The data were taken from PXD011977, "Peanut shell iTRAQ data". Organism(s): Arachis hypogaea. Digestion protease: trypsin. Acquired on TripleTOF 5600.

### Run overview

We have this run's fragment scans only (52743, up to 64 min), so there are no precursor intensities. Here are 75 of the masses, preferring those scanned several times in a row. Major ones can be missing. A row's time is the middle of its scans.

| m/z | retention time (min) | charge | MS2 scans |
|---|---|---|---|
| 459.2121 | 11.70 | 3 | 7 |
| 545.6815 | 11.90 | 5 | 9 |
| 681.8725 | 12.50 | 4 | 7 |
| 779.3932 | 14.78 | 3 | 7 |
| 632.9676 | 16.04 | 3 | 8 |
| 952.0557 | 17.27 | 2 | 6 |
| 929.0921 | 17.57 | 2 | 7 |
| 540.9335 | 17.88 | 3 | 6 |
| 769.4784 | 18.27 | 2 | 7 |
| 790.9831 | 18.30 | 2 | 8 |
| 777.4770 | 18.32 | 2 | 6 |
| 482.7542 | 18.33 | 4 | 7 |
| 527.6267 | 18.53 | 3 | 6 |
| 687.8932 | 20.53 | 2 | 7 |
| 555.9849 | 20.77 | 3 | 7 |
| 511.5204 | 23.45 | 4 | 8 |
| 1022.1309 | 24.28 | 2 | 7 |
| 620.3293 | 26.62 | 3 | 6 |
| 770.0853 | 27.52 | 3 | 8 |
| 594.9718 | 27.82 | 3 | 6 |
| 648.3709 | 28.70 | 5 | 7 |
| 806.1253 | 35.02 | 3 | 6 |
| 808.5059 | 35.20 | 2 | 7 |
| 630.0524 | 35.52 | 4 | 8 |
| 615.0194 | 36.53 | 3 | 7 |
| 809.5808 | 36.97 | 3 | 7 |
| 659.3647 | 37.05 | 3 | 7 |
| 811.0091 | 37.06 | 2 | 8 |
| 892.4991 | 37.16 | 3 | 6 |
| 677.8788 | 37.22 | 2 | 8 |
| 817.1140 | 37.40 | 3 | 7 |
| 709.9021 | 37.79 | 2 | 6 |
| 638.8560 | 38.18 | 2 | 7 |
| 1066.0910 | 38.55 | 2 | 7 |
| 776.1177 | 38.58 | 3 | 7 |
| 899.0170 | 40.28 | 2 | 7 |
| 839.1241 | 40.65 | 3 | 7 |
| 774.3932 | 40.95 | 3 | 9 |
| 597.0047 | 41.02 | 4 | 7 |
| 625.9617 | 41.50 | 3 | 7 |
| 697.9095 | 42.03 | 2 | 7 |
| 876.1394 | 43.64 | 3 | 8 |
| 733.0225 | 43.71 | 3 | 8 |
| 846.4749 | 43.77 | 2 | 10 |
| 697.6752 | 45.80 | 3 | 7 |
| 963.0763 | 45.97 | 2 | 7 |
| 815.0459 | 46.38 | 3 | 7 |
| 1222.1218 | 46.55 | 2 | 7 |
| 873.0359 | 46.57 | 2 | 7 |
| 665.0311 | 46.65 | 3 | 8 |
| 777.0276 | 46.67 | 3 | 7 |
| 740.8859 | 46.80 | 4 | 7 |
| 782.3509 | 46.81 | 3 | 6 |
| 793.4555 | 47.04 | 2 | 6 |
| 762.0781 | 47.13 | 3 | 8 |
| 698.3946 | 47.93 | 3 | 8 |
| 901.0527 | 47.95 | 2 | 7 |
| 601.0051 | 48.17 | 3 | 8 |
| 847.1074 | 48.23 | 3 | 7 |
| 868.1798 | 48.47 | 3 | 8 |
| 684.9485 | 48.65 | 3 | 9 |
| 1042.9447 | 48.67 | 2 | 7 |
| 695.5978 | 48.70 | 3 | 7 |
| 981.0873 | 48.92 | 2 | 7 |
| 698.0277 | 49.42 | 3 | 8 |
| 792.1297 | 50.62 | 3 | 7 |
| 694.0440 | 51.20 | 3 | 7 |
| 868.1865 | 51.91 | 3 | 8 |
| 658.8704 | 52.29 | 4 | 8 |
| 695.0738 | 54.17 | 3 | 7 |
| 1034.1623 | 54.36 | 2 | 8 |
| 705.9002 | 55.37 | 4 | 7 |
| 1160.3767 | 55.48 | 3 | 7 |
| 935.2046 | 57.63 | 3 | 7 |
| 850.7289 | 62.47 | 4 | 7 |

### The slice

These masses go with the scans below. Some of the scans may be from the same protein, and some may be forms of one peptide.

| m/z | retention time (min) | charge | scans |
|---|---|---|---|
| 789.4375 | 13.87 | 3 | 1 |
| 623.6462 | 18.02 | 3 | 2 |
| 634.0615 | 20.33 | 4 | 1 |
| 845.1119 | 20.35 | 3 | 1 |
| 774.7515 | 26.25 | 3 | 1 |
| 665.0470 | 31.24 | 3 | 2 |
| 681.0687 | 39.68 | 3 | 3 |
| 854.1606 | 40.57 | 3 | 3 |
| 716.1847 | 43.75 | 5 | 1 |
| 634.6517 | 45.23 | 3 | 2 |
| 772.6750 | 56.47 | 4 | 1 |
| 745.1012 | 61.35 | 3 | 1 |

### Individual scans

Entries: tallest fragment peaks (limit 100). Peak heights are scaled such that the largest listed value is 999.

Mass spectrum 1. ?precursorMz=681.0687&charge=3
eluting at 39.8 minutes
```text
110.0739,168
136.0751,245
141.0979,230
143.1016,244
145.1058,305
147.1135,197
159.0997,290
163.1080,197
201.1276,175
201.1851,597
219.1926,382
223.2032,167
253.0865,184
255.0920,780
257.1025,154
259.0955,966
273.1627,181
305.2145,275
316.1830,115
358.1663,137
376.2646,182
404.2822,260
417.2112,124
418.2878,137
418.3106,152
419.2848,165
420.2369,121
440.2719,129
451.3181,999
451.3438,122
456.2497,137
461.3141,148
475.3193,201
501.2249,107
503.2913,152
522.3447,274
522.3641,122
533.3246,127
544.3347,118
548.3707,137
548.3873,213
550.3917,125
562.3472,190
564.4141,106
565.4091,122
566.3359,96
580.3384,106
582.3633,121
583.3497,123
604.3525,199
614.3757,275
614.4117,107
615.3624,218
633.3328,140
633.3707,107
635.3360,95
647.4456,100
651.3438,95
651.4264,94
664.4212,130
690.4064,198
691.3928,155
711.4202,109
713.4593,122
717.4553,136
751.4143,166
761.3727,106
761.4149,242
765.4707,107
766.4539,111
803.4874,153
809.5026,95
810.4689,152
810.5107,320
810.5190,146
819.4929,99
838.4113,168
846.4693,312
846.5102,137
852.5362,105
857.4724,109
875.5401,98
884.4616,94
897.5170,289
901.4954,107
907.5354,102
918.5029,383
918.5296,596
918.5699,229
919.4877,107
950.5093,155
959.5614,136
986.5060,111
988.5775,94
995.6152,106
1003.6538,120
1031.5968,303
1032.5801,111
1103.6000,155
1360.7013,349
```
Peaks accounted for: immonium Y = 136.0751, y(5)-H2O++ = 440.2719, b(2) = 475.3193, b(3)-H2O = 544.3347, b(3) = 562.3472, y(2) = 614.3757, b(4) = 690.4064, y(3) = 713.4593, b(5) = 803.4874, y(4) = 810.5107, y(5) = 897.5170, b(6)-NH3 = 901.4954, b(6) = 918.5296, b(7) = 1031.5968
ID: (itraq8)-LGSQLDILSPVK(itraq8)Y 99%

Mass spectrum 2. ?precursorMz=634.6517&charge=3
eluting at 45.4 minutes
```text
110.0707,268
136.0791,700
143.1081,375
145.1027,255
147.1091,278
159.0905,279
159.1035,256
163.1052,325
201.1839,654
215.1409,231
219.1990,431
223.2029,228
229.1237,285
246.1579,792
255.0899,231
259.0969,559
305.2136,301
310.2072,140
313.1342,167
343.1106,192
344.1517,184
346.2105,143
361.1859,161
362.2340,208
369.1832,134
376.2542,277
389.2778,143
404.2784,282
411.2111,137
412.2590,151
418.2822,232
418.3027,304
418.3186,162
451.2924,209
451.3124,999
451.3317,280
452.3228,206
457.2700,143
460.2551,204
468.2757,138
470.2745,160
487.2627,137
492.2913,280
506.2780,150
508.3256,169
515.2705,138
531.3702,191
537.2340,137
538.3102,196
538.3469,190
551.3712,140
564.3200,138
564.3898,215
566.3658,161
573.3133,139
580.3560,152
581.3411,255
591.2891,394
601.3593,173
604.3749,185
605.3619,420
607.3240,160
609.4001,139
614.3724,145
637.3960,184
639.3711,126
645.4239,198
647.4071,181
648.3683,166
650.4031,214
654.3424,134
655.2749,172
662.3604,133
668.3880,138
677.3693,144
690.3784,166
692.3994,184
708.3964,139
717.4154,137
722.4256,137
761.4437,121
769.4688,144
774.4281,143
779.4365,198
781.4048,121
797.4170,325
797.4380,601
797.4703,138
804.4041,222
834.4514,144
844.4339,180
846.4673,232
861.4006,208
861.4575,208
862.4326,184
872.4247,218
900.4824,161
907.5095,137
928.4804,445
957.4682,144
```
Peaks accounted for: immonium Y = 136.0791, y(2) = 246.1579, tag ion = 305.2136, y(3) = 361.1859, b(1) = 418.3027, y(4) = 460.2551, y(5) = 591.2891, b(3) = 668.3880, b(4)-H2O = 779.4365, b(4) = 797.4380, y(7) = 804.4041, a(5) = 900.4824, b(5) = 928.4804
ID: (itraq8)-IYSEMIGNVMVDAR 99%

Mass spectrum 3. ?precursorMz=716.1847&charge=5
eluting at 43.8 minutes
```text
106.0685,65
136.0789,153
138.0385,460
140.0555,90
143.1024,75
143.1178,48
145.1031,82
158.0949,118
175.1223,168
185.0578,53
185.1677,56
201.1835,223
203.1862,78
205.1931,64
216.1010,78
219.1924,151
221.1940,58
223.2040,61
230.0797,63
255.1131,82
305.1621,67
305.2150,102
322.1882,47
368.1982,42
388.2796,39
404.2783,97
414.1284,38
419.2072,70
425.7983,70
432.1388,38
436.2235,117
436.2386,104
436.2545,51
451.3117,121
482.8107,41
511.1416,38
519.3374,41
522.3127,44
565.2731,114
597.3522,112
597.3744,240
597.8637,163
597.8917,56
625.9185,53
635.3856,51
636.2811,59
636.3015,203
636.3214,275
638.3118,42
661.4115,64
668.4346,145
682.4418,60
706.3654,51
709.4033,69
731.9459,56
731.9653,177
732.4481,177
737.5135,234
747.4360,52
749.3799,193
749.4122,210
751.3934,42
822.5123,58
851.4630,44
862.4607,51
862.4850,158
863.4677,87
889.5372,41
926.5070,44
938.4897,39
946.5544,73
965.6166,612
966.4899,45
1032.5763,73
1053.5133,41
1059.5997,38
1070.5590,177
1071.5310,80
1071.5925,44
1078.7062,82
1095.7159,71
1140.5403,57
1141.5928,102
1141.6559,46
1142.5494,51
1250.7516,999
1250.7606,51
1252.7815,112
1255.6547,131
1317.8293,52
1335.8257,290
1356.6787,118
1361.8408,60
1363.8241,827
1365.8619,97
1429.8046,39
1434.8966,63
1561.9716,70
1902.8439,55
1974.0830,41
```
Peaks accounted for: y(1)-NH3 = 158.0949, y(1) = 175.1223, internal GGD = 230.0797, y(2)-NH3 = 305.1621, tag ion = 305.2150, y(2) = 322.1882, b(2)++ = 425.7983, internal DDSN = 432.1388, b(5)++ = 597.3744, b(8)++ = 731.9653, b(1) = 737.5135, b(3) = 965.6166, y(8)-H2O = 1053.5133, y(8) = 1071.5310, b(4) = 1078.7062, y(9) = 1142.5494, b(6) = 1250.7606, b(7) = 1363.8241, b(9) = 1561.9716, y(17) = 1902.8439
ID: (itraq8)-K(itraq8)LDLDGLVVIGGDDSNTNAC(cam)LLAEYFR 99%

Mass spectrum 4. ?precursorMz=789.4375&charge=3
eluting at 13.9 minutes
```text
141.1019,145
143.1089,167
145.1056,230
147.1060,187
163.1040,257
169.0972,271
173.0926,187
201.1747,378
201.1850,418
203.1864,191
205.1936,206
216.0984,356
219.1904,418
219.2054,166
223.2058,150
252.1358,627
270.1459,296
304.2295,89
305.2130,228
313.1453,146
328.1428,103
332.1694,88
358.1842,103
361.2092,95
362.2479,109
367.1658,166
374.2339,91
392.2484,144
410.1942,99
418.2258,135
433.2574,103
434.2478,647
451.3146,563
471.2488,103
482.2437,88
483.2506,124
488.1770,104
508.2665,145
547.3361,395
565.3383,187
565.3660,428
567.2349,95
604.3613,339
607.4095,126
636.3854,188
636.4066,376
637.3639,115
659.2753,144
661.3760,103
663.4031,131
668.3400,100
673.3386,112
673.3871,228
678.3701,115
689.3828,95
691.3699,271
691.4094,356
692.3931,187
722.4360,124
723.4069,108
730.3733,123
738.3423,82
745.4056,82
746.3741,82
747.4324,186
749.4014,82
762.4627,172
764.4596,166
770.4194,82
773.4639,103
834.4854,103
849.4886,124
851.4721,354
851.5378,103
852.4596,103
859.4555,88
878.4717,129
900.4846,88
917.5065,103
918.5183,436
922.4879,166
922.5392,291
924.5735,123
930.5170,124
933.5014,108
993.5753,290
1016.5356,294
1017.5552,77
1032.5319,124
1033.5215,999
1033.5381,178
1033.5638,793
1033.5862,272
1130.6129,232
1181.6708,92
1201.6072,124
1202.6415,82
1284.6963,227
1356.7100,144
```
Peaks accounted for: internal PAT-H2O = 252.1358, internal PAT = 270.1459, tag ion = 305.2130, b(1) = 434.2478, y(1) = 451.3146, b(2) = 547.3361, y(2) = 565.3660, b(3) = 604.3613, y(3) = 636.4066, b(4)-H2O = 673.3871, y(4)-NH3 = 747.4324, y(4) = 764.4596, y(5) = 851.4721, b(6) = 918.5183, y(6) = 922.5392, y(7) = 993.5753, b(7)-NH3 = 1016.5356, b(7) = 1033.5381, b(8) = 1130.6129, b(10)-H2O = 1284.6963, b(11)-NH3 = 1356.7100
ID: (itraq8)-EIGSVQDPATAAASQANK(itraq8) 99%

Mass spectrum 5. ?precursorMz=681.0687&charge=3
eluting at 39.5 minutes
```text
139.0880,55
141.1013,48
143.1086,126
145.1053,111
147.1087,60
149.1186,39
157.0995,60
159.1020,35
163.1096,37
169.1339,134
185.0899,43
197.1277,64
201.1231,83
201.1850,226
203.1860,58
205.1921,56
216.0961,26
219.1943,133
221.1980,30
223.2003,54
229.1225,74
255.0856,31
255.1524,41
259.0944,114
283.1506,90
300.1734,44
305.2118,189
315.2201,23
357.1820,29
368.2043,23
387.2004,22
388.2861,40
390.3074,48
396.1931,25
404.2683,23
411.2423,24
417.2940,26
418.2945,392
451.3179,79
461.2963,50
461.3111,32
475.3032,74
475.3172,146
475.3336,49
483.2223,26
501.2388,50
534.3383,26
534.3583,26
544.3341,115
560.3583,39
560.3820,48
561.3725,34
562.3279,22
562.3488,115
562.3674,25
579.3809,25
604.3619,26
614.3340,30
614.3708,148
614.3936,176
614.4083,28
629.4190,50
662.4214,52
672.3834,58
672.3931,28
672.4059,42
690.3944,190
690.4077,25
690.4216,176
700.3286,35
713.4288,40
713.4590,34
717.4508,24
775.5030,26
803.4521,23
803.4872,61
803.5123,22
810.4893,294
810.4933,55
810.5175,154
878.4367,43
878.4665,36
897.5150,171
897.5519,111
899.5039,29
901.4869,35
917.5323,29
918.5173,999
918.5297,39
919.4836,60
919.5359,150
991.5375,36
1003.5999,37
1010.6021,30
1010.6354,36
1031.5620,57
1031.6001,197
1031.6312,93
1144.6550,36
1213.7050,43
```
The same precursor as scan 1 and at about the same time. Shared peaks include scan 1's b(3), b(4), b(5), b(6), b(7), y(2), y(3) and y(4).
Peaks accounted for: tag ion = 305.2118, a(1) = 390.3074, b(1) = 418.2945, b(2) = 475.3172, a(3) = 534.3583, b(3)-H2O = 544.3341, b(3) = 562.3488, y(2) = 614.3708, b(4)-H2O = 672.3931, b(4) = 690.4077, y(3) = 713.4590, y(12)-H2O++ = 803.4521, b(5) = 803.4872, y(4) = 810.4933, y(5) = 897.5519, b(6)-NH3 = 901.4869, b(6) = 918.5173, a(7) = 1003.5999, y(6) = 1010.6354, b(7) = 1031.6001, b(9)-H2O = 1213.7050
ID: (itraq8)-LGSQLDILSPVK(itraq8)Y 99%

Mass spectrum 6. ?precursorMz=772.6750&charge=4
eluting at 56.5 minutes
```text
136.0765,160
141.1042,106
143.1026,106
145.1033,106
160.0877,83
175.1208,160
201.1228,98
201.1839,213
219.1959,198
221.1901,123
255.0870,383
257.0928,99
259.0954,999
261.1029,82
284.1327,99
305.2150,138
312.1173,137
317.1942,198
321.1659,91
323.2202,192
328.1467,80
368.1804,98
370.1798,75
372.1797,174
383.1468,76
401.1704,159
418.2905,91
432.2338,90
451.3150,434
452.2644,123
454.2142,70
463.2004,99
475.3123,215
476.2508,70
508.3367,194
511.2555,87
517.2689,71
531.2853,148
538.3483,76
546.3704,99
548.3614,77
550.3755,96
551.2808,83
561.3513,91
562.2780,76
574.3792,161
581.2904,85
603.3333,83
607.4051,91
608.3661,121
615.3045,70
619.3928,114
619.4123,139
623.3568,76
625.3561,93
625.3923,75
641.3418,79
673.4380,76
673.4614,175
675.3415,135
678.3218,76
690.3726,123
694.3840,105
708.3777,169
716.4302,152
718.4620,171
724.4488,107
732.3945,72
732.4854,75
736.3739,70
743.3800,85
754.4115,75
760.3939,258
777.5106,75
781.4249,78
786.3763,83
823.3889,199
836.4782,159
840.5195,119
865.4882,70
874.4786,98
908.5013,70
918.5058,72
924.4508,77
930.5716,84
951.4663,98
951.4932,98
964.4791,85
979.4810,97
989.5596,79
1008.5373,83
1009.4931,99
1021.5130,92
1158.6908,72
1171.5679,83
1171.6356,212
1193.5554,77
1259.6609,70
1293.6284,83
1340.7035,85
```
Peaks accounted for: immonium Y = 136.0765, y(1) = 175.1208, b(1) = 418.2905, b(2) = 475.3123, y(9)-NH3++ = 562.2780, b(3) = 574.3792, b(4) = 673.4614, y(5) = 708.3777, y(6) = 823.3889, b(16)-H2O++ = 865.4882, b(16)++ = 874.4786, b(7) = 930.5716, y(17)++ = 951.4663, y(11) = 1340.7035
ID: (itraq8)-IGVVLSGGQAPGGHNVISGIFDYLQER 90%

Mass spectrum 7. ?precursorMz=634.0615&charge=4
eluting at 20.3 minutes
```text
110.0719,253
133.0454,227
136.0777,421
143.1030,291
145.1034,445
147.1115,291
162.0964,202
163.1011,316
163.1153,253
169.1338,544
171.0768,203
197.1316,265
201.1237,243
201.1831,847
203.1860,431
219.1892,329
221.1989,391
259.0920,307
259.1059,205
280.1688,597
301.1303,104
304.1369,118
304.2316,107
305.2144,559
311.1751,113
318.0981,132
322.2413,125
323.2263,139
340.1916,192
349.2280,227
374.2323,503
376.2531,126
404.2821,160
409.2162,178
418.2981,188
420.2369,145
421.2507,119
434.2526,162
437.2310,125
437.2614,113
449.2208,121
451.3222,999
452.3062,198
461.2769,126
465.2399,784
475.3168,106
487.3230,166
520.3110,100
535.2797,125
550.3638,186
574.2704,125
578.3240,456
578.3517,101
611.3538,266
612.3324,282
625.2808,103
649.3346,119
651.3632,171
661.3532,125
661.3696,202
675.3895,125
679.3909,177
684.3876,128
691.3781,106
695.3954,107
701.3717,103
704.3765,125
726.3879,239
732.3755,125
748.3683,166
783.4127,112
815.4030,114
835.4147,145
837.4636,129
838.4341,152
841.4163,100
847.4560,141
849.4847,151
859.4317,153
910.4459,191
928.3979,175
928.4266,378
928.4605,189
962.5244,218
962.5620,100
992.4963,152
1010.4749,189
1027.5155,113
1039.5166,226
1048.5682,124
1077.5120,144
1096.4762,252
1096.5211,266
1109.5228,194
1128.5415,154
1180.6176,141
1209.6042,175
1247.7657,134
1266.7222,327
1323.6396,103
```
Peaks accounted for: tag ion = 305.2144, y(1) = 451.3222, b(1) = 465.2399, b(2) = 578.3240, y(2) = 611.3538, b(3)-H2O = 661.3696, y(3) = 726.3879, b(5)-H2O = 835.4147, y(4) = 841.4163, b(6) = 910.4459, y(5) = 928.4266, y(6)-NH3 = 1010.4749, y(6) = 1027.5155, b(7) = 1039.5166, b(8) = 1096.5211, y(7) = 1128.5415, b(9) = 1209.6042
ID: (itraq8)-C(cam)LTSSGEGLPVTVSDDC(cam)K(itraq8) 99%

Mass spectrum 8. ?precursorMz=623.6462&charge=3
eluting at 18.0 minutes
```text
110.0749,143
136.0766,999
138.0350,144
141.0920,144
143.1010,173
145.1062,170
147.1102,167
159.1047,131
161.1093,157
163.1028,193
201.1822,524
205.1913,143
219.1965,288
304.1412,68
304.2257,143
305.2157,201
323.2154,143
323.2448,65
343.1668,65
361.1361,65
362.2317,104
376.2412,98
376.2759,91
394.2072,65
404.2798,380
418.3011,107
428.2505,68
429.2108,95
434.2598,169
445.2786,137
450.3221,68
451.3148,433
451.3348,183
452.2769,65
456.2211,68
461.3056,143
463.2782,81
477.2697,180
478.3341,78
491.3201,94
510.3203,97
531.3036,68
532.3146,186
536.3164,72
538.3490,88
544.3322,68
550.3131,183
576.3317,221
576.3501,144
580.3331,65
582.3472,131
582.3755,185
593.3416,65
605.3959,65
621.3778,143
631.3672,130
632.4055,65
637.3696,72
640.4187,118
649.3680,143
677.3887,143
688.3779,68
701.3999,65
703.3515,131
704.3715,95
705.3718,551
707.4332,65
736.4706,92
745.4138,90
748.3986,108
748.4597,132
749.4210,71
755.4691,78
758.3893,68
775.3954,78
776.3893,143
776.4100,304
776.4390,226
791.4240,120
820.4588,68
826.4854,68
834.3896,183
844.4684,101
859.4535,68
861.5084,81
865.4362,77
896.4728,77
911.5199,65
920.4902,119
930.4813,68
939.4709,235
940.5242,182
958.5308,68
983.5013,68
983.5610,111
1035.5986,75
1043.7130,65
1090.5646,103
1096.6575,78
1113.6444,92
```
Peaks accounted for: immonium Y = 136.0766, b(1) = 404.2798, y(1) = 451.3148, b(2) = 461.3056, b(3) = 576.3317, y(2) = 582.3472, b(4) = 705.3718, y(3) = 745.4138, b(5)-H2O = 758.3893, b(5) = 776.4100, y(4) = 859.4535, b(6) = 939.4709
ID: (itraq8)-VGDEAYANYMK(itraq8) 99%

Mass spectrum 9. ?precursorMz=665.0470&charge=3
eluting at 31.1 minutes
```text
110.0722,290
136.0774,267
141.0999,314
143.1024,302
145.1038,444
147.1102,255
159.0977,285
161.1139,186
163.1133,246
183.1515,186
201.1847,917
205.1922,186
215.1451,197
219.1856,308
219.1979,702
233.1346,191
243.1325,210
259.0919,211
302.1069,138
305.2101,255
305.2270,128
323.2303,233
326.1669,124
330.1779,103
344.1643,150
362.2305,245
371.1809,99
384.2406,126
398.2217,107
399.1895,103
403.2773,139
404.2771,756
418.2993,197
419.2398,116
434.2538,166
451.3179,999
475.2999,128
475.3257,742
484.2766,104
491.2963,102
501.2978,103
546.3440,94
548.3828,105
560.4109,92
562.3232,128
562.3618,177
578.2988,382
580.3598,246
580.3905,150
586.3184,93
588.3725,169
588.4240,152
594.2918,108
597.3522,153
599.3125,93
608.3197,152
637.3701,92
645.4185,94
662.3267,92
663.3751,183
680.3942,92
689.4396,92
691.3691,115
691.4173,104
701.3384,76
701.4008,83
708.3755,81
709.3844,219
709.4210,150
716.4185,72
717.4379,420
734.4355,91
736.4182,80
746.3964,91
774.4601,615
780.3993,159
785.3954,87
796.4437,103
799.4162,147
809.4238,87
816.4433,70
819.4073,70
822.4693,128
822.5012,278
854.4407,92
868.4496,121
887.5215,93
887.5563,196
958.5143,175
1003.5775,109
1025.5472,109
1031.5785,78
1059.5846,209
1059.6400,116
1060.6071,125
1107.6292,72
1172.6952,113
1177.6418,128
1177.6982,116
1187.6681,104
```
Peaks accounted for: tag ion = 305.2101, b(1) = 404.2771, y(1) = 451.3179, b(2) = 475.3257, a(3) = 560.4109, y(2) = 580.3598, b(4) = 717.4379, b(5) = 774.4601, y(4) = 822.5012, b(6) = 887.5563
ID: (itraq8)-VALEGINGILEEK(itraq8) 85%

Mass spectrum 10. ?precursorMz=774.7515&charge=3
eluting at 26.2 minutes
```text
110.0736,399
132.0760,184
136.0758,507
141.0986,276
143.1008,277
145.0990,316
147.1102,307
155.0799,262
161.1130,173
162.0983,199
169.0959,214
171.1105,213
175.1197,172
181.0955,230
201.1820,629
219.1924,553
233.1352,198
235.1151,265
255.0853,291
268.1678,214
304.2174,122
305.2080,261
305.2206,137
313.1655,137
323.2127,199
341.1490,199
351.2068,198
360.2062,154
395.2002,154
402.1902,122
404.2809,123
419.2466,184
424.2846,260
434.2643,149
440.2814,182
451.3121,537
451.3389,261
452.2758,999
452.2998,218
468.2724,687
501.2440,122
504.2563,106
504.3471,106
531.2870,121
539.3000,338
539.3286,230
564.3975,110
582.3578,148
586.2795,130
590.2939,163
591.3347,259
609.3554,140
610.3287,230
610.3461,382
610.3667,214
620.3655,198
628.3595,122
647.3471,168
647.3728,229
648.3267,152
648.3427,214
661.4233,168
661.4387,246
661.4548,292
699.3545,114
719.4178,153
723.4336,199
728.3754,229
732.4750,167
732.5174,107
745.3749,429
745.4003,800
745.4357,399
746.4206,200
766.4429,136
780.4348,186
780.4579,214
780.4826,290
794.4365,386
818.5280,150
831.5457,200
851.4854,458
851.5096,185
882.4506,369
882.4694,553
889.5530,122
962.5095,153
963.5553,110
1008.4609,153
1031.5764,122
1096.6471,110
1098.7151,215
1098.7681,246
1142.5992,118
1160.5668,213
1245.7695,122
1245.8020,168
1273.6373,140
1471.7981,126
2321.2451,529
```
Peaks accounted for: immonium H = 110.0736, immonium Y = 136.0758, y(1) = 175.1197, y(3) = 395.2002, a(1) = 440.2814, b(1) = 468.2724, a(3) = 582.3578, y(5) = 591.3347, b(3) = 610.3461, y(6) = 648.3427, b(4) = 723.4336, y(7)-NH3 = 728.3754, y(7) = 745.4003, b(5) = 780.4579, b(6) = 851.4854, y(8) = 882.4506, b(8)-H2O = 1031.5764, y(10) = 1160.5668, y(11) = 1273.6373
ID: (itraq8)-YAALGAPTLYDHPGPVYGR 99%

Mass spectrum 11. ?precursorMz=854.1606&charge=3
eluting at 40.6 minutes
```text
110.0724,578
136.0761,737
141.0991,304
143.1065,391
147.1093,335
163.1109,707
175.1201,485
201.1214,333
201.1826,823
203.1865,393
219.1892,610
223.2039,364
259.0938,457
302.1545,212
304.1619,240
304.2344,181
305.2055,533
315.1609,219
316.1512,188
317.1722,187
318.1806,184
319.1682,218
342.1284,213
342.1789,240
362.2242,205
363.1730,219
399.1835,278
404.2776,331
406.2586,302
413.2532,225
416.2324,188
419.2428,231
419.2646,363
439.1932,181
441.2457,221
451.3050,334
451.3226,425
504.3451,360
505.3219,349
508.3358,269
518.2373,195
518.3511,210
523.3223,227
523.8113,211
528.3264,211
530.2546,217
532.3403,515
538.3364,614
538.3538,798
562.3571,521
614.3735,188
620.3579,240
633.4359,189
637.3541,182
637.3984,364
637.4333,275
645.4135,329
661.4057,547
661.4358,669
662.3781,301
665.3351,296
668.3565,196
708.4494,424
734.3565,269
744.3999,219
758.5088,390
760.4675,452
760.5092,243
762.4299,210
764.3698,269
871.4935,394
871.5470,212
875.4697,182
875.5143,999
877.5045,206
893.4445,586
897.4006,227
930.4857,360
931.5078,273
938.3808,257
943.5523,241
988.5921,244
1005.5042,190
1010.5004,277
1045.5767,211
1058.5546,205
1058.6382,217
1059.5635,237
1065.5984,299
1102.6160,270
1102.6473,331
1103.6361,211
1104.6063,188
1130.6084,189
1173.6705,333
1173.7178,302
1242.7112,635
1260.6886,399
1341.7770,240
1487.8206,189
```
Peaks accounted for: immonium Y = 136.0761, b(1) = 406.2586, y(1) = 451.3226, b(2) = 505.3219, y(2) = 538.3538, b(3) = 562.3571, b(4) = 661.4057, y(4) = 708.4494, b(5) = 760.4675, b(6) = 875.5143, b(7) = 988.5921, b(9) = 1102.6473, b(10) = 1173.6705, b(11)-H2O = 1242.7112, b(11) = 1260.6886, b(12)-H2O = 1341.7770, b(13) = 1487.8206
ID: (itraq8)-TVGVVDLGGASVQMAYAVSK(itraq8) 99%

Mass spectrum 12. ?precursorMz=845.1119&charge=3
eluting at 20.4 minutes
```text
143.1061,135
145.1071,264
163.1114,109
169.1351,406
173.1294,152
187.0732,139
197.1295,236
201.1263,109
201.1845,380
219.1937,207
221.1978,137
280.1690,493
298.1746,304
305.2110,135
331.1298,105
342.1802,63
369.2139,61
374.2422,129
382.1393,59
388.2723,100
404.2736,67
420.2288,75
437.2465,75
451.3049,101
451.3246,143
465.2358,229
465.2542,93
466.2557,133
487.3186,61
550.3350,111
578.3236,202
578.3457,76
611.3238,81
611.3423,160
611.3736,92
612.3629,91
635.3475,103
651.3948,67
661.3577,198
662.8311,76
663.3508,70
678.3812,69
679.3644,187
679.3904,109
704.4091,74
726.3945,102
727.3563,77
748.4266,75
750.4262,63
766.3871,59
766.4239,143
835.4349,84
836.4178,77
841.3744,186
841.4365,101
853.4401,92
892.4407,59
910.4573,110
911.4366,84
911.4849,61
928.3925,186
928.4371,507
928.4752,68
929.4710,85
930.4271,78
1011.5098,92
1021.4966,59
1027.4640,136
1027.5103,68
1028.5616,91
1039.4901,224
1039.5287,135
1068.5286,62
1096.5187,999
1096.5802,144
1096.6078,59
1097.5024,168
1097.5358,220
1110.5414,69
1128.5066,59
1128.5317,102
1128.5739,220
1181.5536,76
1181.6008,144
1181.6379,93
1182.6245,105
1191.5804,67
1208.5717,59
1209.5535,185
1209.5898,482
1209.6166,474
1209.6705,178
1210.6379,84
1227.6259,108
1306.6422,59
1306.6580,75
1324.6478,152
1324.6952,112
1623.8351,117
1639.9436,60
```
The same neutral mass as scan 7, in a different charge state and at about the same time. Shared peaks include scan 7's b(6), b(8), b(9), y(1), y(2), y(5), y(6) and y(7).
Peaks accounted for: internal PVT = 298.1746, tag ion = 305.2110, a(1) = 437.2465, y(1) = 451.3246, b(1) = 465.2358, a(2) = 550.3350, b(2) = 578.3236, y(2) = 611.3423, b(3)-H2O = 661.3577, y(9)++ = 662.8311, b(3) = 679.3644, b(5)-H2O = 835.4349, b(5) = 853.4401, b(6)-H2O = 892.4407, b(6) = 910.4573, y(5) = 928.4371, a(7) = 1011.5098, b(7)-H2O = 1021.4966, y(6) = 1027.5103, b(7) = 1039.4901, a(8) = 1068.5286, b(8) = 1096.5187, y(7)-H2O = 1110.5414, y(7) = 1128.5317, b(9)-H2O = 1191.5804, b(9) = 1209.6166, y(8) = 1227.6259, b(10) = 1306.6580, y(9) = 1324.6952, y(12) = 1623.8351
ID: (itraq8)-C(cam)LTSSGEGLPVTVSDDC(cam)K(itraq8) 99%

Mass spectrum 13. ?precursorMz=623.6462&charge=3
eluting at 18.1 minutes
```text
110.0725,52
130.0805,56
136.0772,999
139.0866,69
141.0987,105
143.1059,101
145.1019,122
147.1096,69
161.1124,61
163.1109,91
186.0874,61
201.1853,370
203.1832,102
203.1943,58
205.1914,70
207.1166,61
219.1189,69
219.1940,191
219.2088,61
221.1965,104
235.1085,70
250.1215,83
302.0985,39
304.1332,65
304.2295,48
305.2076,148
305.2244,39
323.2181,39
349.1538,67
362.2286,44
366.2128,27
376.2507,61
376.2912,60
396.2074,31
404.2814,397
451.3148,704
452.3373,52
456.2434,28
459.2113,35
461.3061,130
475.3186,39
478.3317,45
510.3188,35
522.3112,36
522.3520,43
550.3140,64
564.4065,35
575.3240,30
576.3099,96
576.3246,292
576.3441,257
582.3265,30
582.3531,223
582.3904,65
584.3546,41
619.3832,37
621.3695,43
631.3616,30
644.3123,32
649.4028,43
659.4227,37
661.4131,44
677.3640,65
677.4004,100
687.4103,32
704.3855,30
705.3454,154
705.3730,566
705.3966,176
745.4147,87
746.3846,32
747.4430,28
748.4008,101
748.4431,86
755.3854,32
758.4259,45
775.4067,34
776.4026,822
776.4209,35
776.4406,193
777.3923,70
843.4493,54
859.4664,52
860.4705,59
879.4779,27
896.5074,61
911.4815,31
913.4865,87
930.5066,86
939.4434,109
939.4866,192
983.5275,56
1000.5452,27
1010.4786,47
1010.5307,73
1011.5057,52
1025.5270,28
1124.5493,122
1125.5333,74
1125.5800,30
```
The same precursor as scan 8 and at about the same time. Recurring here: scan 8's b(3), b(4), b(5), b(6), y(1), y(2), y(3) and y(4).
Peaks accounted for: immonium Y = 136.0772, internal AN = 186.0874, internal AY = 235.1085, internal GDE = 302.0985, a(1) = 376.2912, b(1) = 404.2814, y(1) = 451.3148, b(2) = 461.3061, b(3) = 576.3246, y(2) = 582.3531, b(4) = 705.3730, y(3) = 745.4147, b(5) = 776.4026, y(4) = 859.4664, a(6) = 911.4815, y(5)-NH3 = 913.4865, y(5) = 930.5066, b(6) = 939.4866, b(8) = 1124.5493
ID: (itraq8)-VGDEAYANYMK(itraq8) 99%

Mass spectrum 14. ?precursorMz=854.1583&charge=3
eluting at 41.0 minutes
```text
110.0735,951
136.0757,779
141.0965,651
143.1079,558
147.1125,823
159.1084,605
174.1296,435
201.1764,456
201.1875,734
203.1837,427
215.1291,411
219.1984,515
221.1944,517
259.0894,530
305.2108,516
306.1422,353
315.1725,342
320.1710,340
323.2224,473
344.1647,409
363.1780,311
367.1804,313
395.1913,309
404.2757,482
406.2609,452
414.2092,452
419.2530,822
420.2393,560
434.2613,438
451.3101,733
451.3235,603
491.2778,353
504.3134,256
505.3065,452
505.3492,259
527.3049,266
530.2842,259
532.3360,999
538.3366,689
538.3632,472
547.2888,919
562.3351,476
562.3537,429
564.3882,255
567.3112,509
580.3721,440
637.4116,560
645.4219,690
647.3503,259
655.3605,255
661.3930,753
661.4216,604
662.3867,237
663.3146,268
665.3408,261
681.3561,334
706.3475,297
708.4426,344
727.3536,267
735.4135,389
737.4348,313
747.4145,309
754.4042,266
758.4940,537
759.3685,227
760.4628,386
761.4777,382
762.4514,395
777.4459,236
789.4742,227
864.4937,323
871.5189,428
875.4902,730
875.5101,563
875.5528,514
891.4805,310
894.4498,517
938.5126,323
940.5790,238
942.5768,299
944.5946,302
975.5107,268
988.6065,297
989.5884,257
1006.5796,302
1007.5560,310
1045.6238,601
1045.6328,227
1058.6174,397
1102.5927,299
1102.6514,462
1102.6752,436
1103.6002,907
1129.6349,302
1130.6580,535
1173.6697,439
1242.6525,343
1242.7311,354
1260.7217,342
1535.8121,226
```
The same precursor as scan 11 and at about the same time. Shared peaks include scan 11's b(3), b(4), b(6), b(7), b(9), b(10), y(1) and y(4).
Peaks accounted for: immonium Y = 136.0757, b(1) = 406.2609, y(1) = 451.3235, b(3) = 562.3537, y(3) = 637.4116, b(4) = 661.4216, y(4) = 708.4426, y(5) = 871.5189, b(6) = 875.5101, b(7) = 988.6065, b(8) = 1045.6238, b(9) = 1102.6514, b(10) = 1173.6697, b(11) = 1260.7217
ID: (itraq8)-TVGVVDLGGASVQMAYAVSK(itraq8) 99%

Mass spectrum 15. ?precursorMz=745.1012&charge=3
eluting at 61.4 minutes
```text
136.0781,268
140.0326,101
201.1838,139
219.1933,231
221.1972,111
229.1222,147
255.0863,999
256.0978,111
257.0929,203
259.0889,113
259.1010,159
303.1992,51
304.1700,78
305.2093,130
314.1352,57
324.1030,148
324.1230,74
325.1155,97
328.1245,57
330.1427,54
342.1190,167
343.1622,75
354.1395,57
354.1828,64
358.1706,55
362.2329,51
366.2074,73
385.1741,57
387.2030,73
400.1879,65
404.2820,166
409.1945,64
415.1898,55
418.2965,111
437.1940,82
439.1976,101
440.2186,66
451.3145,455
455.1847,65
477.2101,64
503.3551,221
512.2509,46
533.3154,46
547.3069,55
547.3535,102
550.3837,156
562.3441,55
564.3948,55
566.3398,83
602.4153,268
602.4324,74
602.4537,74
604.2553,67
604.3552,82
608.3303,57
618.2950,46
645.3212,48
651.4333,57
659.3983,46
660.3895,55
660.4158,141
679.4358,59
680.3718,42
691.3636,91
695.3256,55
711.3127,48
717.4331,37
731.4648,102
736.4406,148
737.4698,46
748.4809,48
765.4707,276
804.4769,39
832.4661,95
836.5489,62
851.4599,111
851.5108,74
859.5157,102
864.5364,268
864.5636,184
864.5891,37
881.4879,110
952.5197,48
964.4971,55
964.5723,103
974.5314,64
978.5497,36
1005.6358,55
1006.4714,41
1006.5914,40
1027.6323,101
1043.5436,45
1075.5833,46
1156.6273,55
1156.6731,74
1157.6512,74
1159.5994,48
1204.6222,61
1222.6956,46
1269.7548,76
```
Peaks accounted for: immonium Y = 136.0781, b(1) = 404.2820, y(1) = 451.3145, b(2) = 503.3551, y(2) = 550.3837, b(3) = 602.4153, y(3) = 679.4358, y(4) = 736.4406, b(4) = 765.4707, b(5) = 864.5364, y(6) = 964.5723, b(6) = 1027.6323, b(7) = 1156.6731, b(8) = 1269.7548
ID: (itraq8)-VVVYVYELIDGEVK(itraq8) 99%
Likely interfering peptide: (itraq8)-LELAQFSELEAFAQFASDLDK(itraq8) [z=4] - b(4) = 731.4648, b(5) = 859.5157, y(5) = 881.4879, b(6) = 1006.5914

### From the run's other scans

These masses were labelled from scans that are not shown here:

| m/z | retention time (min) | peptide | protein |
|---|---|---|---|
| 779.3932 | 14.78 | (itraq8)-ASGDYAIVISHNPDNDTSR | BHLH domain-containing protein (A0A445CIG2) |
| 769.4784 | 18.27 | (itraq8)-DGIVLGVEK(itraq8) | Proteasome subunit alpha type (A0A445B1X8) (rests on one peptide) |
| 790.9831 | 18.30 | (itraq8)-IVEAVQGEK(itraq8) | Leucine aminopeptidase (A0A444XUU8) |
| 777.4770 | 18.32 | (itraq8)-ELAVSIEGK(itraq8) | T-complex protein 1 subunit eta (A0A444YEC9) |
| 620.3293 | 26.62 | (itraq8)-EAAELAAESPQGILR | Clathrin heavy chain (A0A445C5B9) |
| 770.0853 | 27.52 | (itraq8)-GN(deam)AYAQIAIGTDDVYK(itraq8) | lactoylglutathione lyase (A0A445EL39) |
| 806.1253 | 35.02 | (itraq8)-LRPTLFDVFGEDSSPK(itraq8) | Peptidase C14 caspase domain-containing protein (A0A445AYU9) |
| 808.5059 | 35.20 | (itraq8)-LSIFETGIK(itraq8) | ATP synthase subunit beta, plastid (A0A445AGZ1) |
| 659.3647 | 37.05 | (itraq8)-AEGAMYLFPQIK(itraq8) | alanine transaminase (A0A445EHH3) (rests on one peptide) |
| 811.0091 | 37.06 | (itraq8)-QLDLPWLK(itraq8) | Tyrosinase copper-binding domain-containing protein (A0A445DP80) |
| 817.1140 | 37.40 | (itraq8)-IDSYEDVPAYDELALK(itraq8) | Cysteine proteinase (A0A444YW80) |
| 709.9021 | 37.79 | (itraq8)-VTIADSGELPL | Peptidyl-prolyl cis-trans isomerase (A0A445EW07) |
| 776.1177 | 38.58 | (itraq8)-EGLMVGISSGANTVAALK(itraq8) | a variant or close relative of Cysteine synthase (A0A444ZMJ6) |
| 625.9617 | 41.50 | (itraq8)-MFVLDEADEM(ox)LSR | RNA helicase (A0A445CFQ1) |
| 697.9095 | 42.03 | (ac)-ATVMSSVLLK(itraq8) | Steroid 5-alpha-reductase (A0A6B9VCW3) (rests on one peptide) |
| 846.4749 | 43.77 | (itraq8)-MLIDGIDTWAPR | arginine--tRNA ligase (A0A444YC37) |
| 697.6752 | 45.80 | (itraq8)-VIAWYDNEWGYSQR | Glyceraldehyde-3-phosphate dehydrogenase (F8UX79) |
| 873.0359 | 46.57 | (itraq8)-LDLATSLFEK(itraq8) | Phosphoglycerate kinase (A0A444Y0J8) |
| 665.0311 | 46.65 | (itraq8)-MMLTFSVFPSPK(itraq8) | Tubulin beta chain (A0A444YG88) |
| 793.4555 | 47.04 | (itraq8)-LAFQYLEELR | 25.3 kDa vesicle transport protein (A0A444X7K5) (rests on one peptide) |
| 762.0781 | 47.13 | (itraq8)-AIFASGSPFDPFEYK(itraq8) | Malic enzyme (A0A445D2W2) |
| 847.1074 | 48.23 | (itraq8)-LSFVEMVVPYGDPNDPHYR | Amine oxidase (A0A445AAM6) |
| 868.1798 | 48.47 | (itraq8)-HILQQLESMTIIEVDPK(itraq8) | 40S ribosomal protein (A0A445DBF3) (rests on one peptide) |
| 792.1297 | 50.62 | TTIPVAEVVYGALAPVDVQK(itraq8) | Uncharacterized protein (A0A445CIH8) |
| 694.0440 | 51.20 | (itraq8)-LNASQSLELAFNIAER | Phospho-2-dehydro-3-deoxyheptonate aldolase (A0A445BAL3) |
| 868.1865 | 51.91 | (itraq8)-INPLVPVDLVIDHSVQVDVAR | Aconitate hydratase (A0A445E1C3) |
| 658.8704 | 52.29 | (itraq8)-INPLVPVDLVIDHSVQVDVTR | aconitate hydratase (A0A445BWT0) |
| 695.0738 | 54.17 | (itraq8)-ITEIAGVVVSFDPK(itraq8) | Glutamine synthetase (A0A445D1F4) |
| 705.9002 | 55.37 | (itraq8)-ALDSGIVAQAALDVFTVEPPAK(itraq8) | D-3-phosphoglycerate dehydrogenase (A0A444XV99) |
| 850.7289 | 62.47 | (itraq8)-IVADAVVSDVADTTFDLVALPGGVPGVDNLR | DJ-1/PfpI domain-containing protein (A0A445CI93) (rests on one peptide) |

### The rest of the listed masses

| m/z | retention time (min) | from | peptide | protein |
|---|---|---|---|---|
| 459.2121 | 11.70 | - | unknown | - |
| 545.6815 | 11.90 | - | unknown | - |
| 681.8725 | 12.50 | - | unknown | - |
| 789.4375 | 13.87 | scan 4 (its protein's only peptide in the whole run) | (itraq8)-EIGSVQDPATAAASQANK(itraq8) | RRM domain-containing protein (A0A444ZTK8) (rests on one peptide) |
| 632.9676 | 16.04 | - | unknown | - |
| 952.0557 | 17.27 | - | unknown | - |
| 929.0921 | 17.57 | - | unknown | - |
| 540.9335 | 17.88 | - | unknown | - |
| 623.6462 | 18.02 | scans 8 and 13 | (itraq8)-VGDEAYANYMK(itraq8) | RRM domain-containing protein (A0A444ZAA2) |
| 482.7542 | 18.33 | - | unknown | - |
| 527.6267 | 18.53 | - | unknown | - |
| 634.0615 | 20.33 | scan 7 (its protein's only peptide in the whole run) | (itraq8)-C(cam)LTSSGEGLPVTVSDDC(cam)K(itraq8) | Glycoside hydrolase family 5 domain-containing protein (A0A445E6U9) (rests on one peptide) |
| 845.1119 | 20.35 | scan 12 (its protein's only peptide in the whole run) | (itraq8)-C(cam)LTSSGEGLPVTVSDDC(cam)K(itraq8) | Glycoside hydrolase family 5 domain-containing protein (A0A445E6U9) (rests on one peptide) |
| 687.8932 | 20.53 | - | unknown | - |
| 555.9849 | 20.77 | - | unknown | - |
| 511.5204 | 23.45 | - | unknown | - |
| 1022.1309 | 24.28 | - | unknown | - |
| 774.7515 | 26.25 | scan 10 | (itraq8)-YAALGAPTLYDHPGPVYGR | RRM domain-containing protein (A0A444ZAA2) |
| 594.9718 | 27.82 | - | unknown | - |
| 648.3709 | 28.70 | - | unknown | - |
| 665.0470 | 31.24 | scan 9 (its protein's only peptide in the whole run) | (itraq8)-VALEGINGILEEK(itraq8) | Acetolactate synthase (A0A445C208) (rests on one peptide) |
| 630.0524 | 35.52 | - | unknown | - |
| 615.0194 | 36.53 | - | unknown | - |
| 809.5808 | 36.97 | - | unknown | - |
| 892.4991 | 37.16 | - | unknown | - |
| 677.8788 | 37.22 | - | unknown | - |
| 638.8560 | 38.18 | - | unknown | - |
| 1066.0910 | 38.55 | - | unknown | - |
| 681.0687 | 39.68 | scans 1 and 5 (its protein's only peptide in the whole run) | (itraq8)-LGSQLDILSPVK(itraq8)Y | 60S ribosomal protein (A0A445AIM2) (rests on one peptide) |
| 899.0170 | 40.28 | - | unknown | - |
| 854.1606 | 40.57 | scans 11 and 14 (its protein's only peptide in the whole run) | (itraq8)-TVGVVDLGGASVQMAYAVSK(itraq8) | Apyrase (A0A445CT07) (rests on one peptide) |
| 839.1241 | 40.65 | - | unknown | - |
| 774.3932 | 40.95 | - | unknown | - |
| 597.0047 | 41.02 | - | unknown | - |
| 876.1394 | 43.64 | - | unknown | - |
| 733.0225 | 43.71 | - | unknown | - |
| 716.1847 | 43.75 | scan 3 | (itraq8)-K(itraq8)LDLDGLVVIGGDDSNTNAC(cam)LLAEYFR | Phosphofructokinase domain-containing protein (A0A445AXV1) |
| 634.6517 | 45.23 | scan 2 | (itraq8)-IYSEMIGNVMVDAR | a variant or close relative of Phosphofructokinase domain-containing protein (A0A445AXV1) |
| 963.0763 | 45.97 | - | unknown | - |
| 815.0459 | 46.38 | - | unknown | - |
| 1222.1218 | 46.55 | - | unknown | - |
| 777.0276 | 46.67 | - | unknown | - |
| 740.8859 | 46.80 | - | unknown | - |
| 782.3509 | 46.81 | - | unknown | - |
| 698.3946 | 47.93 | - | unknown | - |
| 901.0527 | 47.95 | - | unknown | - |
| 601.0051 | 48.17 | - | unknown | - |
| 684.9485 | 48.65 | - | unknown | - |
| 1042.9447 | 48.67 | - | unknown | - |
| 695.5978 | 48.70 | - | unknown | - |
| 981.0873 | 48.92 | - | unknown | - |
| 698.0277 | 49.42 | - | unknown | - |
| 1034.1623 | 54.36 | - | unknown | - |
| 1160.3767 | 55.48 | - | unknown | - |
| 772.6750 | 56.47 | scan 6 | (itraq8)-IGVVLSGGQAPGGHNVISGIFDYLQER | Phosphofructokinase domain-containing protein (A0A445AXV1) |
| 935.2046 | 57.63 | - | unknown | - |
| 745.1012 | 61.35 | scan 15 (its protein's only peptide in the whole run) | (itraq8)-VVVYVYELIDGEVK(itraq8) | Vacuolar protein sorting-associated protein 29 (A0A445C4R1) (rests on one peptide) |

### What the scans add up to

- Scans 2, 3 and 6: 3 peptides of Phosphofructokinase domain-containing protein (Ahy_B01g056073, A0A445AXV1) or of its close relatives.
- Scans 8, 10 and 13: 2 peptides of RRM domain-containing protein (Ahy_B05g079566, A0A444ZAA2). These scans cover residues 273-283 and 638-656 of its 800 residues.